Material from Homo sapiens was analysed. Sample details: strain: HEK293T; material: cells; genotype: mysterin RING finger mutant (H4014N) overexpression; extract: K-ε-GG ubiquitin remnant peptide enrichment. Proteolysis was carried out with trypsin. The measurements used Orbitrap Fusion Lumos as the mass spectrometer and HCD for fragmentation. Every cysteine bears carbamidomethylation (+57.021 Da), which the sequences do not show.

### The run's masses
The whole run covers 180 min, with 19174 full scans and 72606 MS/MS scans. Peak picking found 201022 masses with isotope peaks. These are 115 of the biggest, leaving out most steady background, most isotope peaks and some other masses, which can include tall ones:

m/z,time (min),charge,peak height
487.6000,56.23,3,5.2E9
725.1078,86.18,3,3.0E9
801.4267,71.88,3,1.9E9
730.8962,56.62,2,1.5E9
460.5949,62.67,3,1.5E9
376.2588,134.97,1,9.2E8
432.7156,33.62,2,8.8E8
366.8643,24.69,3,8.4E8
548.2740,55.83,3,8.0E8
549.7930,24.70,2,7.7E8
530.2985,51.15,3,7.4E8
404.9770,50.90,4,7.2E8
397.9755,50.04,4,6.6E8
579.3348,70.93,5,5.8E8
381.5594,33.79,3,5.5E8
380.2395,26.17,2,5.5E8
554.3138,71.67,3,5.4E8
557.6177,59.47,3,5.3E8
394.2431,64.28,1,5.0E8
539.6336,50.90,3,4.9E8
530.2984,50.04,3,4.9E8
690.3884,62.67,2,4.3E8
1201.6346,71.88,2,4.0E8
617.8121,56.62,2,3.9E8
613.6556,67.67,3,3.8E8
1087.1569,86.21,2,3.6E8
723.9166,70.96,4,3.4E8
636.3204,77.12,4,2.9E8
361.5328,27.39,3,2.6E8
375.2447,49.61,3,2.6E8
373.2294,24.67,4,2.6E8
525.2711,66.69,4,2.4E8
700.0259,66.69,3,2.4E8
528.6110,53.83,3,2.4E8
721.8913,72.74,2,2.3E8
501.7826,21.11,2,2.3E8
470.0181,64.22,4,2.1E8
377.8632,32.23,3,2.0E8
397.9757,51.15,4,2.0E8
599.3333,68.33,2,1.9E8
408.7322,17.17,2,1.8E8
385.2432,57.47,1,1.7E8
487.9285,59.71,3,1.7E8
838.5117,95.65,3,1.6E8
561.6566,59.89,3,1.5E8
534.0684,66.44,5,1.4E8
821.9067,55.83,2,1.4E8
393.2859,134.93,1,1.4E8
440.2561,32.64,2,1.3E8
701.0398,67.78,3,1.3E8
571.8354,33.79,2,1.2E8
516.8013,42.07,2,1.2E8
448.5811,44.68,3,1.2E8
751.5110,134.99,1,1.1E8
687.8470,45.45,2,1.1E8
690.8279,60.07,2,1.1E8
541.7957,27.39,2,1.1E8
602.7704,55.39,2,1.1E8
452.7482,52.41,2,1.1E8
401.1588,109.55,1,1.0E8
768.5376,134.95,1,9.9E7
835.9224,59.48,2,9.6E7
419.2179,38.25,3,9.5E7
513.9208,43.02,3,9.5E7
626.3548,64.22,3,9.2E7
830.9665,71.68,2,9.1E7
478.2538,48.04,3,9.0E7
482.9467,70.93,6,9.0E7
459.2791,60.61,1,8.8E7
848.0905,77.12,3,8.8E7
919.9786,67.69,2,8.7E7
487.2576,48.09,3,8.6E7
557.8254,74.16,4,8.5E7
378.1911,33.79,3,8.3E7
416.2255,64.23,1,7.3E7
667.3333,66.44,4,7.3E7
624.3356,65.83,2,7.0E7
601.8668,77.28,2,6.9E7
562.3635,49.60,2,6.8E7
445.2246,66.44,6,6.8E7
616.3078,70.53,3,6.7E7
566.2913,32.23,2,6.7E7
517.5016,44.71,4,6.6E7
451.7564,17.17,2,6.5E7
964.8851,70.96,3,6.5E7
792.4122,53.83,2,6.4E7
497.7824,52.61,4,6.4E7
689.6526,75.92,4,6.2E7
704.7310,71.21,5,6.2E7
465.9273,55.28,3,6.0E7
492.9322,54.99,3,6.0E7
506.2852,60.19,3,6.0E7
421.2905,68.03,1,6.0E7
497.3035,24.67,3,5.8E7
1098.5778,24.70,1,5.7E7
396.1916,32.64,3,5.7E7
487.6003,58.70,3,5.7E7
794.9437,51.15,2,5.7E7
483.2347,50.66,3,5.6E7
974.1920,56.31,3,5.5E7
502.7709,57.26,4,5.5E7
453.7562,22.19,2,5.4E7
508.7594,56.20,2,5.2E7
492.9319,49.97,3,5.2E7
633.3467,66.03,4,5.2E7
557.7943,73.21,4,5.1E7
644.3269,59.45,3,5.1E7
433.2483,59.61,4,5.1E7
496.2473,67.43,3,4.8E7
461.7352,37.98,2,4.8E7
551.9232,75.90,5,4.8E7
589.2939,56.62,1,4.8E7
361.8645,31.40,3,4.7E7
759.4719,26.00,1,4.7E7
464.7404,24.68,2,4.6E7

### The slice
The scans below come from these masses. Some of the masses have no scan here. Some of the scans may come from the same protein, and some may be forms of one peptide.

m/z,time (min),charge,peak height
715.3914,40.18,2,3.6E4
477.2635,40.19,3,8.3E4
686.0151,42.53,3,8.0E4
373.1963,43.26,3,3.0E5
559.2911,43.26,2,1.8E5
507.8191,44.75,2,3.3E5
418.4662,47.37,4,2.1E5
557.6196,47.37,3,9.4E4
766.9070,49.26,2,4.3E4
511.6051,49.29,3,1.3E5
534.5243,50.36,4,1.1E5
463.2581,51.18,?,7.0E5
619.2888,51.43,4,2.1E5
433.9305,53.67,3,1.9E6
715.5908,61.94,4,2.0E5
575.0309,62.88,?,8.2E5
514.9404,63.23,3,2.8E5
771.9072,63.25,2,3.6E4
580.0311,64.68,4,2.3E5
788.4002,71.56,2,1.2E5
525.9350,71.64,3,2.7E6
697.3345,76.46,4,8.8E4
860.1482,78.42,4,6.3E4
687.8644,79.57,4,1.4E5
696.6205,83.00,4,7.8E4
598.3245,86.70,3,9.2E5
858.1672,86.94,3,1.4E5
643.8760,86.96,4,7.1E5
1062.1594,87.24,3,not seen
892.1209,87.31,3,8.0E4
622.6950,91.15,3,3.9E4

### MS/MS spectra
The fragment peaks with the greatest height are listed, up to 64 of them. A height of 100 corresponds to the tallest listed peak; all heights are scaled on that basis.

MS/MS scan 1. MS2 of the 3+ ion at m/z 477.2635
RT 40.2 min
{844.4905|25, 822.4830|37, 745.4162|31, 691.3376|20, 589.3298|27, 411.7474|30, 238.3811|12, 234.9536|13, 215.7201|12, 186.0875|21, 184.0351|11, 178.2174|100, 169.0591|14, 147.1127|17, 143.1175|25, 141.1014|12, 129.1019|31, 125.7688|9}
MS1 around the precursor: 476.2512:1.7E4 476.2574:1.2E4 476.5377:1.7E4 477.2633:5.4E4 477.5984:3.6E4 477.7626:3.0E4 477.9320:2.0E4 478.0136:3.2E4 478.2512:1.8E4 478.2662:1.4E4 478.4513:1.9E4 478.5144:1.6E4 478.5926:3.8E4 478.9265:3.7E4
Identified fragments:
147.1127  y1 +K
589.3298  y5
745.4162  y7 +GV
844.4905  y8 +V
186.0875  b2 +GQ
129.1019  y1-H2O
169.0591  b2-NH3
Proposed sequence: GQTGK[+114.0429]VGVNTNLK (90%)

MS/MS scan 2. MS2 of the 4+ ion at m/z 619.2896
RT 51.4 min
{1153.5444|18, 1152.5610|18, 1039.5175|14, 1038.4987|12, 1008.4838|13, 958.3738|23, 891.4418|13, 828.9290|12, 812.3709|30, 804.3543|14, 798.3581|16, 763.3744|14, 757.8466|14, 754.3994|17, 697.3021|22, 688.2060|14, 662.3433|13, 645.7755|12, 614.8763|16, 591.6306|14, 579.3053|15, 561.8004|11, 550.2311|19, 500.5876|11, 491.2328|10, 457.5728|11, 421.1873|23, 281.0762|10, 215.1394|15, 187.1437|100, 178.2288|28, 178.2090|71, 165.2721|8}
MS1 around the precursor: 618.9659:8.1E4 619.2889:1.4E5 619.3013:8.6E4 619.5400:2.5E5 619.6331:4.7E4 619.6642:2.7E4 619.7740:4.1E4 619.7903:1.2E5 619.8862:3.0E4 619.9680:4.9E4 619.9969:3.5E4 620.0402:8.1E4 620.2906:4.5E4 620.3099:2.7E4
Identified fragments:
421.1873  y4
550.2311  y5 +E
697.3021  y6 +F
798.3581  y7 +T
958.3738  y8 +C
Proposed sequence: HQLVHTGEK[+114.0429]PFQCTFEGCGK (90%)

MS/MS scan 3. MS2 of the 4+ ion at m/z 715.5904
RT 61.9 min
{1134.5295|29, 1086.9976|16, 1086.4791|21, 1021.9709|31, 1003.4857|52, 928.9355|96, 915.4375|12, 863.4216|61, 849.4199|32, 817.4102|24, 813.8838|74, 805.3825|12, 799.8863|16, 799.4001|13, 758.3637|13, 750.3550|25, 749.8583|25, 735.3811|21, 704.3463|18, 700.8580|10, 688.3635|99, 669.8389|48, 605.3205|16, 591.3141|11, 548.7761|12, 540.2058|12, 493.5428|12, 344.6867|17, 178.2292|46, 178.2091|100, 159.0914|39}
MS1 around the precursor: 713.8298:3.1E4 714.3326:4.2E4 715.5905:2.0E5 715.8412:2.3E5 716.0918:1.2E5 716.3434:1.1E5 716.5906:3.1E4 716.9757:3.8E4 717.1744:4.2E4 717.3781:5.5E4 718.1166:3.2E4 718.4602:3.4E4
Identified fragments:
591.3141  y4
688.3635  y5 +P
344.6867  y5++
817.4102  y6 +E
1003.4857  y7 +W
1134.5295  y8 +M
548.7761  b9++
605.3205  b10++ +L
669.8389  b11++ +E
749.8583  b12++ +C
813.8838  b13++ +Q
863.4216  b14++ +V
928.9355  b15++ +M
1021.9709  b16++ +W
799.4001  y6-H2O
805.3825  b13-NH3++
159.0914  Imm-W
750.3550  b12++ iso1
Proposed sequence: EERPGREEILECQVMWEPDSK[+114.0429]K (85%)

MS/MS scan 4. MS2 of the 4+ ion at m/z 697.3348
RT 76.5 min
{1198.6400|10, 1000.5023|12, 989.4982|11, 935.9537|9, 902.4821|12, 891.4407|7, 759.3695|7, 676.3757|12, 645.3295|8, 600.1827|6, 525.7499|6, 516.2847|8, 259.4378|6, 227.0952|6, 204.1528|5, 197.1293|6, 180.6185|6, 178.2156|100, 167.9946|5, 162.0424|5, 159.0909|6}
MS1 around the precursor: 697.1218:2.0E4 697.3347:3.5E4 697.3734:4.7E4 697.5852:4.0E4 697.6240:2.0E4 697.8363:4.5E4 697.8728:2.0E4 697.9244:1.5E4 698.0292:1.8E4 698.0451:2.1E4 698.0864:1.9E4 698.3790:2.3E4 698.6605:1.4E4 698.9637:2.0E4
Identified fragments:
516.2847  y4
645.3295  y5 +E
759.3695  y6 +N
1000.5023  y8 +QL
159.0909  Imm-W
Proposed sequence: ELDQWVEQLNECK[+114.0429]QLNENQVR (60%)

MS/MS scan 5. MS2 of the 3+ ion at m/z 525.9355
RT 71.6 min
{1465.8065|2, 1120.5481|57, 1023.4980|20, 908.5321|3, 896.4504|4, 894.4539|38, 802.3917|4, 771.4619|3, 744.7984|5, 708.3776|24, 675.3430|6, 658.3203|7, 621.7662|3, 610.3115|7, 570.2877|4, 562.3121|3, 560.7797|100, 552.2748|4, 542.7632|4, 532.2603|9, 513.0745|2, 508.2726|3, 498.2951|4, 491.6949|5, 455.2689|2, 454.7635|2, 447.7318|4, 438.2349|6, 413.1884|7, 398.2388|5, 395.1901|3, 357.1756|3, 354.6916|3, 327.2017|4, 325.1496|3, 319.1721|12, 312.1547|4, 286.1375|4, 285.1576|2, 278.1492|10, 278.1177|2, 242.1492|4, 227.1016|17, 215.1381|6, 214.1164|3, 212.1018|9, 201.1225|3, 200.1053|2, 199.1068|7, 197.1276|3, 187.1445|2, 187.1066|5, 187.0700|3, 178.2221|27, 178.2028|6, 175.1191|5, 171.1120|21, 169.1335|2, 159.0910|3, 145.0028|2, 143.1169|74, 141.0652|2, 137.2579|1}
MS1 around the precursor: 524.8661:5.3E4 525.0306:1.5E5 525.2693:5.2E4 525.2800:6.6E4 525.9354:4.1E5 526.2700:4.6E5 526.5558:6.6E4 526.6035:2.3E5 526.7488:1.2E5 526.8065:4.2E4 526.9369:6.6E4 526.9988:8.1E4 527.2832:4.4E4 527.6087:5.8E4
Identified fragments:
175.1191  y1 +R
319.1721  y3 +GS
708.3776  y5 +FK[+114.0429]
354.6916  y5++
894.4539  y6 +W
447.7318  y6++
1023.4980  y7 +E
1120.5481  y8 +P
560.7797  y8++
610.3115  y9++ +V
171.1120  b2 +GI
242.1492  b3 +A
357.1756  b4 +D
438.2349  b5-H2O
143.1169  a2
169.1335  int(VP-CO)
187.0700  int(AD)
197.1276  int(VP)
199.1068  int(PE-CO)
227.1016  int(PE)
286.1375  int(ADV)
312.1547  int(DVP)
802.3917  int(PEWFK[+114.0429])
159.0910  Imm-W
Proposed sequence: GIADVPEWFK[+114.0429]GSR (99%)

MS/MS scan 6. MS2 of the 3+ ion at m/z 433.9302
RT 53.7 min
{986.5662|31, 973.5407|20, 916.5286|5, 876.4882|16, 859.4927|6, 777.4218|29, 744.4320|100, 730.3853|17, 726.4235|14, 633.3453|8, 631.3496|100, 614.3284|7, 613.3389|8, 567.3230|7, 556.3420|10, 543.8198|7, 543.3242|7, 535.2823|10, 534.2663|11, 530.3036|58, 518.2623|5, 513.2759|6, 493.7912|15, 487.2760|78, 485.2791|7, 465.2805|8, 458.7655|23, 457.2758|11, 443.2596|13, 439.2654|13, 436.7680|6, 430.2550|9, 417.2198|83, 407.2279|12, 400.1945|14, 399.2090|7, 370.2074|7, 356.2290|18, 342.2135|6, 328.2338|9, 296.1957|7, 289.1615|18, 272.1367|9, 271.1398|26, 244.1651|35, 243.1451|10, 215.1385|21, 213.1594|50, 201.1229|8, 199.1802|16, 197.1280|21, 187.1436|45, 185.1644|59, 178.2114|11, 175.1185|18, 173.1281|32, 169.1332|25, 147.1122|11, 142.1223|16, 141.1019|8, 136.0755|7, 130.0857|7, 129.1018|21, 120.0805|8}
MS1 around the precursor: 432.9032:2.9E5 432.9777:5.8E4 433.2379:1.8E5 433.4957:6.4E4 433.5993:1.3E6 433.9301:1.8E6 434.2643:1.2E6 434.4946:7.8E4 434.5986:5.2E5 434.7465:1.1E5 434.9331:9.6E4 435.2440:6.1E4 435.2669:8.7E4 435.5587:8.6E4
Identified fragments:
175.1185  y1 +R
289.1615  y2 +N
417.2198  y3 +Q
530.3036  y4 +I
631.3496  y5 +T
744.4320  y6 +L
986.5662  y7 +K[+114.0429]
493.7912  y7++
543.3242  y8++ +V
215.1385  b2 +IT
556.3420  b4 +VK[+114.0429]
272.1367  y2-NH3
399.2090  y3-H2O
400.1945  y3-NH3
513.2759  y4-NH3
613.3389  y5-H2O
614.3284  y5-NH3
726.4235  y6-H2O
485.2791  y7-NH3++
197.1280  b2-H2O
296.1957  b3-H2O
187.1436  a2
173.1281  int(TV-CO)
201.1229  int(TV)
328.2338  int(K[+114.0429]L-CO)
342.2135  int(VK[+114.0429])
356.2290  int(K[+114.0429]L)
439.2654  int(K[+114.0429]LT-H2O)
443.2596  int(TVK[+114.0429])
457.2758  int(K[+114.0429]LT)
Proposed sequence: ITVK[+114.0429]LTIQNR (99%)

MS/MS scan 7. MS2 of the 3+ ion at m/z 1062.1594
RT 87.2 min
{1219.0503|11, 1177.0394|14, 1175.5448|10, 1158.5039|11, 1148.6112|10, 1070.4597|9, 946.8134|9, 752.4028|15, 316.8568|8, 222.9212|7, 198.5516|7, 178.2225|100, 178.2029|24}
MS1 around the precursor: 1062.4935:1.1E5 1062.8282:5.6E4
Identified fragments:
752.4028  y5
1070.4597  y17++
1175.5448  y19++ +PL
1219.0503  y20++ +S
Proposed sequence: LDEYLNSPLPDEIDENSMEDIK[+114.0429]FSTR (60%)

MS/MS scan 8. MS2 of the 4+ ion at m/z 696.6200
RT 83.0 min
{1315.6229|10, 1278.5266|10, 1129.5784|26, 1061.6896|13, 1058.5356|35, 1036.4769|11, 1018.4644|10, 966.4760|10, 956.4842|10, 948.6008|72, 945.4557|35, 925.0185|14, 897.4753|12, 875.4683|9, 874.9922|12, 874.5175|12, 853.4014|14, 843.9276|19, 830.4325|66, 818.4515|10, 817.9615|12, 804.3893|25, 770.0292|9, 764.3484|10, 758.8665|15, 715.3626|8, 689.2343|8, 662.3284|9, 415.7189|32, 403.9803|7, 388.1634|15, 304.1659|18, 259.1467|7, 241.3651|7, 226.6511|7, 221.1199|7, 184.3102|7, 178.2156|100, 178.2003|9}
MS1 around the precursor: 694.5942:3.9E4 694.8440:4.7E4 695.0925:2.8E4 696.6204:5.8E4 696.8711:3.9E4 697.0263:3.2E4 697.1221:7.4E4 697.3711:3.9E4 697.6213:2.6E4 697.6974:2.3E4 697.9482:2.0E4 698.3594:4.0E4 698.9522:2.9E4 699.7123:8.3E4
Identified fragments:
948.6008  y7
1061.6896  y8 +L
817.9615  y13++
925.0185  y15++ +TL
804.3893  b7
1036.4769  b9 +MT
259.1467  b2-NH3
1018.4644  b9-H2O
388.1634  int(CNL)
Proposed sequence: KFLDGNEMTLADCNLLPK[+114.0429]LHIVK (80%); or KFLDGNEMTLADCNLLPKLHIVK[+114.0429] (5%)
The site of the modification is ambiguous.

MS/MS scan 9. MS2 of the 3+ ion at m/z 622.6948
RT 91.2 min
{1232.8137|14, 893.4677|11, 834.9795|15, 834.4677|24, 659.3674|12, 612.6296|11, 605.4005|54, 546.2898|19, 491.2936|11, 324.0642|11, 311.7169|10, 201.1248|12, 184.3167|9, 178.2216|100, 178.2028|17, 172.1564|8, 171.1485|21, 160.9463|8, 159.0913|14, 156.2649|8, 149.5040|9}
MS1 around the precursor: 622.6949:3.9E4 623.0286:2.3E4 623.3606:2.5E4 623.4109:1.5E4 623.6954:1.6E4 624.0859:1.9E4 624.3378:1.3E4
Identified fragments:
546.2898  y4
659.3674  y5 +I
834.4677  y13++
171.1485  a2
Proposed sequence: VVPSLK[+114.0429]LQDLIEEIR (60%)

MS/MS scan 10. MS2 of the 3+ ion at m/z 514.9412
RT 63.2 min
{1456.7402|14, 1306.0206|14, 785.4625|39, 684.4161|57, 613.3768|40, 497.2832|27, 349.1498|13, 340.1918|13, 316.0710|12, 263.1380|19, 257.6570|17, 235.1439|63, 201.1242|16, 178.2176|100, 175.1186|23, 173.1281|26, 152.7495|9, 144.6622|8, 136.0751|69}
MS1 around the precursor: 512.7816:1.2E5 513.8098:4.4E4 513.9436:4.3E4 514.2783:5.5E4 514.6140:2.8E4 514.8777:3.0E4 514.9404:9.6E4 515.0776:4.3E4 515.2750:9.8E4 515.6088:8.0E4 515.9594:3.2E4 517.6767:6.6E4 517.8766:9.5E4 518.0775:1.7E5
Identified fragments:
175.1186  y1 +R
257.6570  y3++ +PK[+114.0429]
613.3768  y4 +V
684.4161  y5 +A
785.4625  y6 +T
263.1380  b2 +YV
497.2832  y3-NH3
235.1439  a2
349.1498  int(FSN)
136.0751  Imm-Y
Proposed sequence: YVFSNFTAVPK[+114.0429]R (99%)

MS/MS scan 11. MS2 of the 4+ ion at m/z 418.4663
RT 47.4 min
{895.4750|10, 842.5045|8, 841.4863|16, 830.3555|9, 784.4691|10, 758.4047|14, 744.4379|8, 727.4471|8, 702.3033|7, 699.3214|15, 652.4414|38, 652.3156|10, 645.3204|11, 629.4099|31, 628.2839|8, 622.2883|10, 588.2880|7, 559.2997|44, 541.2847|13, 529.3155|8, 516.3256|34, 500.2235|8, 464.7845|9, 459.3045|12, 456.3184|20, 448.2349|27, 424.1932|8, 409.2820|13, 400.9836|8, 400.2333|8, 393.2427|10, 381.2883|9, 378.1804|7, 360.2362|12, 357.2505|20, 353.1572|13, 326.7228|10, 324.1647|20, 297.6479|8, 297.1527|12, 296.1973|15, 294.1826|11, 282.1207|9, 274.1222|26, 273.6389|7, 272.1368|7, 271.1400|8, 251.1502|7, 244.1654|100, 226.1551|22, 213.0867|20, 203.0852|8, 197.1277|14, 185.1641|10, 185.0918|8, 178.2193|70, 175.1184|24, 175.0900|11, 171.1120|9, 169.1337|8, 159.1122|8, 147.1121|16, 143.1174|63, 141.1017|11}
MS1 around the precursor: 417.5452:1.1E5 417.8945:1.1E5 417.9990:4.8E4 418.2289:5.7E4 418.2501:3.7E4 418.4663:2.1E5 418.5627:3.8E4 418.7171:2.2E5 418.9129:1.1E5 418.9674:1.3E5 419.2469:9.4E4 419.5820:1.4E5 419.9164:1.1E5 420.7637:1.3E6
Identified fragments:
175.1184  y1 +R
516.3256  y3 +VK[+114.0429]
629.4099  y4 +L
744.4379  y5 +D
841.4863  y6 +P
203.0852  b2 +MA
702.3033  b7
830.3555  b8 +Q
400.2333  y2-NH3
175.0900  a2
Proposed sequence: MASGHAFQPDLVK[+114.0429]R (90%)

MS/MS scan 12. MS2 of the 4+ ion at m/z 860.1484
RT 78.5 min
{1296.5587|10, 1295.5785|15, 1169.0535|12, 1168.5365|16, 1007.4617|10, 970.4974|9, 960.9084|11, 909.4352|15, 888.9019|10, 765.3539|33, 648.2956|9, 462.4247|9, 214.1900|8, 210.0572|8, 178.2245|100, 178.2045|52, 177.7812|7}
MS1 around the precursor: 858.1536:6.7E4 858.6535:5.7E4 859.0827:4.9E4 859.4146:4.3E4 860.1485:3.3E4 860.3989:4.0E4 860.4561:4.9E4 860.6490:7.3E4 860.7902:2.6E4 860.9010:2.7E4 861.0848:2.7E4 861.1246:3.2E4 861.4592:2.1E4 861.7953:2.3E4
Identified fragments:
765.3539  y12++
909.4352  b8
1295.5785  b11 +EEQ
648.2956  b11++
Proposed sequence: DIDHETVVEEQIIGENSPPDYSEYMTGK[+114.0429]K (55%)

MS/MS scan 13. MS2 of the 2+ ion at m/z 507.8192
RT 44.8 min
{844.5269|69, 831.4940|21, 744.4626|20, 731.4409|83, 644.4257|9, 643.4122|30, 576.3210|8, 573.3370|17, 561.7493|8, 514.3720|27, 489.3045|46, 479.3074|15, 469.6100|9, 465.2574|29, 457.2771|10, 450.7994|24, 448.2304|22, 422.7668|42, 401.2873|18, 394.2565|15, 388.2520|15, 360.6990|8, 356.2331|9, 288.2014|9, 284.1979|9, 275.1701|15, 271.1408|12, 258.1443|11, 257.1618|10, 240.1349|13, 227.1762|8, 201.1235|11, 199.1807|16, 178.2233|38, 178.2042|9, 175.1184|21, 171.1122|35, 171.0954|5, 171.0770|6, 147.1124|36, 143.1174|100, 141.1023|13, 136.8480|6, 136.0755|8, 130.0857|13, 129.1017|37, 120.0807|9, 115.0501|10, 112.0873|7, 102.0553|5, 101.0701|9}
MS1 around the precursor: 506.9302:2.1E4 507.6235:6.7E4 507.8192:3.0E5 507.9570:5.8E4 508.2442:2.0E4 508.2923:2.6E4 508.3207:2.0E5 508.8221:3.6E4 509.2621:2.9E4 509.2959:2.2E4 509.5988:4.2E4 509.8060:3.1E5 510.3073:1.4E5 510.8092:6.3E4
Identified fragments:
147.1124  y1 +K
275.1701  y2 +Q
388.2520  y3 +L
489.3045  y4 +T
731.4409  y5 +K[+114.0429]
844.5269  y6 +L
422.7668  y6++
479.3074  y7++ +L
171.1122  b2 +GL
284.1979  b3 +L
129.1017  y1-H2O
130.0857  y1-NH3
257.1618  y2-H2O
258.1443  y2-NH3
143.1174  a2
199.1807  int(LL-CO)
227.1762  int(LL)
457.2771  int(LK[+114.0429]T)
101.0701  Imm-Q
Proposed sequence: GLLK[+114.0429]TLQK (99%)

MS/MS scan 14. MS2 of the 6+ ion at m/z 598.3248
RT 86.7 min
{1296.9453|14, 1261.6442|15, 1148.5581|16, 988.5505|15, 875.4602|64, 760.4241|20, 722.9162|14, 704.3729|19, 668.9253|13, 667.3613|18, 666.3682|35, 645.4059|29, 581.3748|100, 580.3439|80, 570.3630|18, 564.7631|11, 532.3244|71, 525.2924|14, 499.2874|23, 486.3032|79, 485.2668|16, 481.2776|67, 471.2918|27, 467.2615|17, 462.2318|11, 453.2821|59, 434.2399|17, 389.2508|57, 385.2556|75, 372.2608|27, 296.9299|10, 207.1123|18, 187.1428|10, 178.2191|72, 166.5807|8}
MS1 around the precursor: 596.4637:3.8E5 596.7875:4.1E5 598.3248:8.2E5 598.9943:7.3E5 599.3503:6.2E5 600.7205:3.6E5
Identified fragments: nothing assigned
Proposed sequence: none found

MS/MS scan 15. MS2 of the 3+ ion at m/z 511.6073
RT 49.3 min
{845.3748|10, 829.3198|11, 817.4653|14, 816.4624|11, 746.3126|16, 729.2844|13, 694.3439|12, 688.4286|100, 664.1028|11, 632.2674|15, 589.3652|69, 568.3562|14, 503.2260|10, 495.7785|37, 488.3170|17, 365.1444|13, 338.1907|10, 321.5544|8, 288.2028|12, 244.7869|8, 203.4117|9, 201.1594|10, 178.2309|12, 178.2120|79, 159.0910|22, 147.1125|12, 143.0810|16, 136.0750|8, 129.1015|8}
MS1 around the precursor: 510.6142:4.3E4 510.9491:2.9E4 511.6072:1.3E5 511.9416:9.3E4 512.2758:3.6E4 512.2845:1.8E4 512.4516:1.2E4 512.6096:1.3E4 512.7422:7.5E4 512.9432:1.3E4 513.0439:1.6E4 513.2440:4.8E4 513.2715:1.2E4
Identified fragments:
147.1125  y1 +K
488.3170  y3 +K[+114.0429]V
589.3652  y4 +T
688.4286  y5 +V
632.2674  b5
746.3126  b6 +N
845.3748  b7 +V
129.1015  y1-H2O
729.2844  b6-NH3
159.0910  Imm-W
Proposed sequence: WSETQNVVTK[+114.0429]VK (98%)

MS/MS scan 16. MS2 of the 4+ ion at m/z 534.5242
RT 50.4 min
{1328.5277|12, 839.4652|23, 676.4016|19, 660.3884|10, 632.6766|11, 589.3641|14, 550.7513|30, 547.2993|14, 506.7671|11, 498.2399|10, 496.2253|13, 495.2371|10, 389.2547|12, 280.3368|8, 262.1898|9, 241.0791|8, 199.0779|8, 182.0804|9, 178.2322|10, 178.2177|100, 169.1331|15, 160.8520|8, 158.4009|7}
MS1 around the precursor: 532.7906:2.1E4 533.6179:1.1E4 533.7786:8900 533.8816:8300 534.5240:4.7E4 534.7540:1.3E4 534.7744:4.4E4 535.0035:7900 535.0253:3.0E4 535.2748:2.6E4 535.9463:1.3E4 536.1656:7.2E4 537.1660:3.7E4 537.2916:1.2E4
Identified fragments:
389.2547  y2 +K[+114.0429]K
589.3641  y4 +SL
676.4016  y5 +S
839.4652  y6 +Y
550.7513  b9++
Proposed sequence: ICEVRPCGQPVYSSLK[+114.0429]K (85%); or ICEVRPCGQPVYSSLKK[+114.0429] (5%)
The site of the modification is ambiguous.

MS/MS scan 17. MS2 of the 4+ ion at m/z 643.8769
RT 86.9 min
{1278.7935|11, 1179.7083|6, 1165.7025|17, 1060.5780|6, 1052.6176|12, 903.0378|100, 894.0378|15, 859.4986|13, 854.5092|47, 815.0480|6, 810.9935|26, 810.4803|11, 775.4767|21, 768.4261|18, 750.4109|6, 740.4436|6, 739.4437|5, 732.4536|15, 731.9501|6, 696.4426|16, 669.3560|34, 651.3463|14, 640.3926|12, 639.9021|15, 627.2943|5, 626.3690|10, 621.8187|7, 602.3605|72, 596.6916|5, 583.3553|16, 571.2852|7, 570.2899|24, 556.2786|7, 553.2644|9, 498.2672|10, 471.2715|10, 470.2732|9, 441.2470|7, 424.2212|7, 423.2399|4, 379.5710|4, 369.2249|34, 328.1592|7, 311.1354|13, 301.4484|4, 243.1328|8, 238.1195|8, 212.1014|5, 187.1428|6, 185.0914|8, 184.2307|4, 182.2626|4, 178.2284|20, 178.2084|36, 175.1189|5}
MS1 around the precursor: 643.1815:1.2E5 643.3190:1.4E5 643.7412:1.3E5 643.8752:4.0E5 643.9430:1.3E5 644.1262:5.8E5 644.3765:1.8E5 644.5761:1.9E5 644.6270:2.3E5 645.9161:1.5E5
Identified fragments:
175.1189  y1 +R
369.2249  y3 +PP
498.2672  y4 +E
626.3690  y5 +K
739.4437  y6 +L
810.4803  y7 +A
1052.6176  y8 +K[+114.0429]
1165.7025  y9 +I
583.3553  y9++
1278.7935  y10 +I
639.9021  y10++
696.4426  y11++ +L
731.9501  y12++ +A
775.4767  y13++ +S
810.9935  y14++ +A
854.5092  y15++ +S
903.0378  y16++ +P
602.3605  y16+++
328.1592  b3 +QAQ
441.2470  b4 +I
570.2899  b5 +E
669.3560  b6 +V
768.4261  b7 +V
894.0378  y16-H2O++
311.1354  b3-NH3
423.2399  b4-H2O
424.2212  b4-NH3
553.2644  b5-NH3
651.3463  b6-H2O
750.4109  b7-H2O
185.0914  int(PS)
243.1328  int(IE)
Proposed sequence: QAQIEVVPSASALIIK[+114.0429]ALKEPPR (99%)

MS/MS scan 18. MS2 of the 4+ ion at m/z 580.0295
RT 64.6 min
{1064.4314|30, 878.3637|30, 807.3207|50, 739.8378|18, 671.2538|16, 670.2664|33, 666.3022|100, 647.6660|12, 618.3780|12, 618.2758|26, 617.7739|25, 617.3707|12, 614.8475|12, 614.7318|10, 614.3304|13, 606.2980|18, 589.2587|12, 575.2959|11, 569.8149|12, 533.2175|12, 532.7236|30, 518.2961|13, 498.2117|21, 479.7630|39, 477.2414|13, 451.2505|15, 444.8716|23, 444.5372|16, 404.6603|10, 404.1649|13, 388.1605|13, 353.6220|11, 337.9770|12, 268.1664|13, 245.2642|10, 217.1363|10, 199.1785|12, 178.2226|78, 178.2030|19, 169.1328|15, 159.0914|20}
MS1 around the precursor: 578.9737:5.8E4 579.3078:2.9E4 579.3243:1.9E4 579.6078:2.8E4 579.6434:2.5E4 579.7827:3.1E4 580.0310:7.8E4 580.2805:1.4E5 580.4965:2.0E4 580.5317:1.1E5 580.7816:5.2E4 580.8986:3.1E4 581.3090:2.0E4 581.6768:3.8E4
Identified fragments:
498.2117  y3 +YCR
670.2664  y5 +GD
807.3207  y6 +H
404.1649  y6++
878.3637  y7 +A
1064.4314  y8 +W
532.7236  y8++
589.2587  y9++ +I
617.7739  y10++ +G
666.3022  y11++ +P
444.5372  y11+++
739.8378  y12++ +F
477.2414  b3 +K[+114.0429]AY
606.2980  b4-H2O
268.1664  int(PGI)
159.0914  Imm-W
444.8716  y11+++ iso1
618.2758  y10++ iso1
Proposed sequence: K[+114.0429]AYFSKFPGIWAHGDYCR (95%)

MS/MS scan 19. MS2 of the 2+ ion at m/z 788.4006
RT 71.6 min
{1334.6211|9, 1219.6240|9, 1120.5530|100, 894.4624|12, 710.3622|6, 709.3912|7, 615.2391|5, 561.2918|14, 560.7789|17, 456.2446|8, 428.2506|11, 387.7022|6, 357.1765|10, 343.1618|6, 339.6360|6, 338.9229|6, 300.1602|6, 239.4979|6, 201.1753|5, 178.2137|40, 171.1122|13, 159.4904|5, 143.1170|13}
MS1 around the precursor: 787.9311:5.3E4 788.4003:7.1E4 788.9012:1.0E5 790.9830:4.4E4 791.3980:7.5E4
The same neutral mass as scan 5, at another charge and at about the same time. Shared peaks include scan 5's b2, b4, y6, y8 and y8++.
Identified fragments:
894.4624  y6
1120.5530  y8 +PE
560.7789  y8++
1219.6240  y9 +V
171.1122  b2 +GI
357.1765  b4 +AD
456.2446  b5 +V
143.1170  a2
428.2506  a5
Proposed sequence: GIADVPEWFK[+114.0429]GSR (90%)

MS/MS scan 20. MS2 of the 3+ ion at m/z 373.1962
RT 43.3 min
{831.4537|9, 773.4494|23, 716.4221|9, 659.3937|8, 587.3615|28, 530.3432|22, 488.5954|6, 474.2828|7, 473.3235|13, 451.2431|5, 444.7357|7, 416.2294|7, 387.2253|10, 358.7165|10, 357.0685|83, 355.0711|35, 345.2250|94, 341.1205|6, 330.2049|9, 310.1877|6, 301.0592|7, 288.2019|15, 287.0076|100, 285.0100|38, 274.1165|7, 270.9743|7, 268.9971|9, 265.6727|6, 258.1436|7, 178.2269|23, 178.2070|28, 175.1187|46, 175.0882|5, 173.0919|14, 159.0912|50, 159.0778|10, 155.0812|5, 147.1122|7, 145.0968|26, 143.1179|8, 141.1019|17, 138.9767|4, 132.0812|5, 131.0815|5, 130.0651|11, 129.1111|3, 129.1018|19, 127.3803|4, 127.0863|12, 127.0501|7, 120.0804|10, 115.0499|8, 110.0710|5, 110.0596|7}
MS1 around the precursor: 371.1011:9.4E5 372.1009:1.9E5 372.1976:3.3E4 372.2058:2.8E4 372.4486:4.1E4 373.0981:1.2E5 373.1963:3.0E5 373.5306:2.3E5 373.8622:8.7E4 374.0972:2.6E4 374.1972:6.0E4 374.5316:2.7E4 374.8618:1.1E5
Identified fragments:
175.1187  y1 +R
288.2019  y2 +L
345.2250  y3 +G
587.3615  y4 +K[+114.0429]
773.4494  y5 +W
387.2253  y5++
444.7357  y6++ +D
173.0919  b2 +AT
155.0812  b2-H2O
145.0968  a2
159.0912  Imm-W
Proposed sequence: ATGDWK[+114.0429]GLR (99%)

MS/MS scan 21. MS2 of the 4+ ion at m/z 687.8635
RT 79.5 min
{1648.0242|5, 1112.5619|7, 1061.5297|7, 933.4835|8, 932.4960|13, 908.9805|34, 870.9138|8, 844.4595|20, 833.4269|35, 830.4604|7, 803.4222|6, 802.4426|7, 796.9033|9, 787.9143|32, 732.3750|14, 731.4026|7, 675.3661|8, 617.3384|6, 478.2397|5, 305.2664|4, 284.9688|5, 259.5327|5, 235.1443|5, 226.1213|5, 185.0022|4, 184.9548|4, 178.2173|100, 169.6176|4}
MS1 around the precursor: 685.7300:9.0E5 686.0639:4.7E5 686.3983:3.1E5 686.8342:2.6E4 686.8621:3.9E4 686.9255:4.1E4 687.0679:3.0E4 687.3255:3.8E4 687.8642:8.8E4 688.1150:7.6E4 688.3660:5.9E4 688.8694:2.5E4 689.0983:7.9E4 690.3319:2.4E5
Identified fragments:
732.3750  y6
833.4269  y7 +T
932.4960  y8 +V
1061.5297  y9 +E
675.3661  b10++
787.9143  b13++ +PAG
844.4595  b14++ +L
908.9805  b15++ +E
226.1213  int(PQ)
Proposed sequence: ISFHLK[+114.0429]HPQFPAGLEVTDEVLEK (90%)

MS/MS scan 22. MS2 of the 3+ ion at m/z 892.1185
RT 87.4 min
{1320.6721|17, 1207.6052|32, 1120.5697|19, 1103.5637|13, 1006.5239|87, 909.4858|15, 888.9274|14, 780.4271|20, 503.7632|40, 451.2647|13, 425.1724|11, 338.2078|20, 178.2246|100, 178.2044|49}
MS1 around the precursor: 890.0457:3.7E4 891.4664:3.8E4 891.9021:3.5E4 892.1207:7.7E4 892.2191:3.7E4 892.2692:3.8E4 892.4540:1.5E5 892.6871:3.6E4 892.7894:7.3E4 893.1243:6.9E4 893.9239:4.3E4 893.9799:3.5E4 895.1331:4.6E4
Identified fragments:
451.2647  y3 +LYR
780.4271  y6 +TLD
909.4858  y7 +E
1006.5239  y8 +P
503.7632  y8++
1120.5697  y9 +N
1207.6052  y10 +S
338.2078  b3 +[-17.0265]-QII
1320.6721  b13
1103.5637  b21-H2O++
Proposed sequence: [-17.0265]-QIIAGK[+114.0429]AVEQGGAFSNPETLDLYR (90%)

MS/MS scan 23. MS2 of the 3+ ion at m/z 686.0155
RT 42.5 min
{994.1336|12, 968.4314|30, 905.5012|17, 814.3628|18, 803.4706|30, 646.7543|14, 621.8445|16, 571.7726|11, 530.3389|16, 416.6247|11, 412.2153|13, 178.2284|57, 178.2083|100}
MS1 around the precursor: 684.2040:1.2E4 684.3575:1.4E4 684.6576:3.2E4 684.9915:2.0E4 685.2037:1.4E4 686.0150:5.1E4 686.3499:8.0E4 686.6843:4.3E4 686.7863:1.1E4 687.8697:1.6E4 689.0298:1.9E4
Identified fragments:
530.3389  y3 +LK[+114.0429]R
803.4706  y6 +SSV
621.8445  y11++
814.3628  b7
968.4314  b9 +PG
Proposed sequence: KPQEEDSPGPSTSSVLK[+114.0429]R (60%)

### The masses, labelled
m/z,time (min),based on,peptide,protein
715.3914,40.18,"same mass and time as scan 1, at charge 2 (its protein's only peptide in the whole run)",GQTGK[+114.0429]VGVNTNLK,TCAF2 (rests on one peptide)
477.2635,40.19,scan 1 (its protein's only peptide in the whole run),GQTGK[+114.0429]VGVNTNLK,TCAF2 (rests on one peptide)
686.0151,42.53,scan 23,KPQEEDSPGPSTSSVLK[+114.0429]R (uncertain),"SELENOS, if the peptide is right"
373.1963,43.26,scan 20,ATGDWK[+114.0429]GLR,RPL12
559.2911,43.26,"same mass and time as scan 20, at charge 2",ATGDWK[+114.0429]GLR,RPL12
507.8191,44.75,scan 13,GLLK[+114.0429]TLQK,CLIC4
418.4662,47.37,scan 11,MASGHAFQPDLVK[+114.0429]R,AACS
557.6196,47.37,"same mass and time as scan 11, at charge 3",MASGHAFQPDLVK[+114.0429]R,AACS
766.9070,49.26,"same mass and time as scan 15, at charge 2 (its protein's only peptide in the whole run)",WSETQNVVTK[+114.0429]VK,CCDC43 (rests on one peptide)
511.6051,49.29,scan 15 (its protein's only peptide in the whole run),WSETQNVVTK[+114.0429]VK,CCDC43 (rests on one peptide)
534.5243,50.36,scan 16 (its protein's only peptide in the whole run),ICEVRPCGQPVYSSLK[+114.0429]K (site uncertain),CCN1 (rests on one peptide)
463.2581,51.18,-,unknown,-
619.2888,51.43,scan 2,HQLVHTGEK[+114.0429]PFQCTFEGCGK,YY1 (or a close relative)
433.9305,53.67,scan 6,ITVK[+114.0429]LTIQNR,RPL12
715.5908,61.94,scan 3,EERPGREEILECQVMWEPDSK[+114.0429]K,AACS
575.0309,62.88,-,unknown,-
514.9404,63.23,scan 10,YVFSNFTAVPK[+114.0429]R,TSC2
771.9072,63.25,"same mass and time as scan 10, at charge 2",YVFSNFTAVPK[+114.0429]R,TSC2
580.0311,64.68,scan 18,K[+114.0429]AYFSKFPGIWAHGDYCR,AACS
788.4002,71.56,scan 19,GIADVPEWFK[+114.0429]GSR,AACS
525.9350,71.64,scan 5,GIADVPEWFK[+114.0429]GSR,AACS
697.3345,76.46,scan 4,ELDQWVEQLNECK[+114.0429]QLNENQVR (uncertain),"PPP2CB, if the peptide is right"
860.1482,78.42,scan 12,DIDHETVVEEQIIGENSPPDYSEYMTGK[+114.0429]K (uncertain),"YY1, if the peptide is right"
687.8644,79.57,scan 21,ISFHLK[+114.0429]HPQFPAGLEVTDEVLEK,HIP1R
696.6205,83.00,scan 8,KFLDGNEMTLADCNLLPK[+114.0429]LHIVK (site uncertain),CLIC4
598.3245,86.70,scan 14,unknown,-
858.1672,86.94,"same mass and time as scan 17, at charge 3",QAQIEVVPSASALIIK[+114.0429]ALKEPPR,RPL12
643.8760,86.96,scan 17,QAQIEVVPSASALIIK[+114.0429]ALKEPPR,RPL12
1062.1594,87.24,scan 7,LDEYLNSPLPDEIDENSMEDIK[+114.0429]FSTR (uncertain),"CLIC4, if the peptide is right"
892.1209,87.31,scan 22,[-17.0265]-QIIAGK[+114.0429]AVEQGGAFSNPETLDLYR,AACS
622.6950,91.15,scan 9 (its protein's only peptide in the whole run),VVPSLK[+114.0429]LQDLIEEIR (uncertain),"AP1G2, if the peptide is right (rests on one peptide)"

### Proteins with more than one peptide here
- Scans 3, 5, 11, 18, 19 and 22: 5 peptides of Acetoacetyl-CoA synthetase (AACS, Q86V21). These scans cover residues 4-25, 86-98, 509-526, 589-602 and 641-664 of its 672 residues.
- Scans 6, 17 and 20: 3 peptides of Large ribosomal subunit protein uL11 (RPL12, P30050). These scans cover residues 49-90 of its 165 residues.
- Scans 8 and 13: 2 peptides of Chloride intracellular channel protein 4 (CLIC4, Q9Y696). These scans cover residues 143-150 and 177-199 of its 253 residues. Scan 7 may belong here too.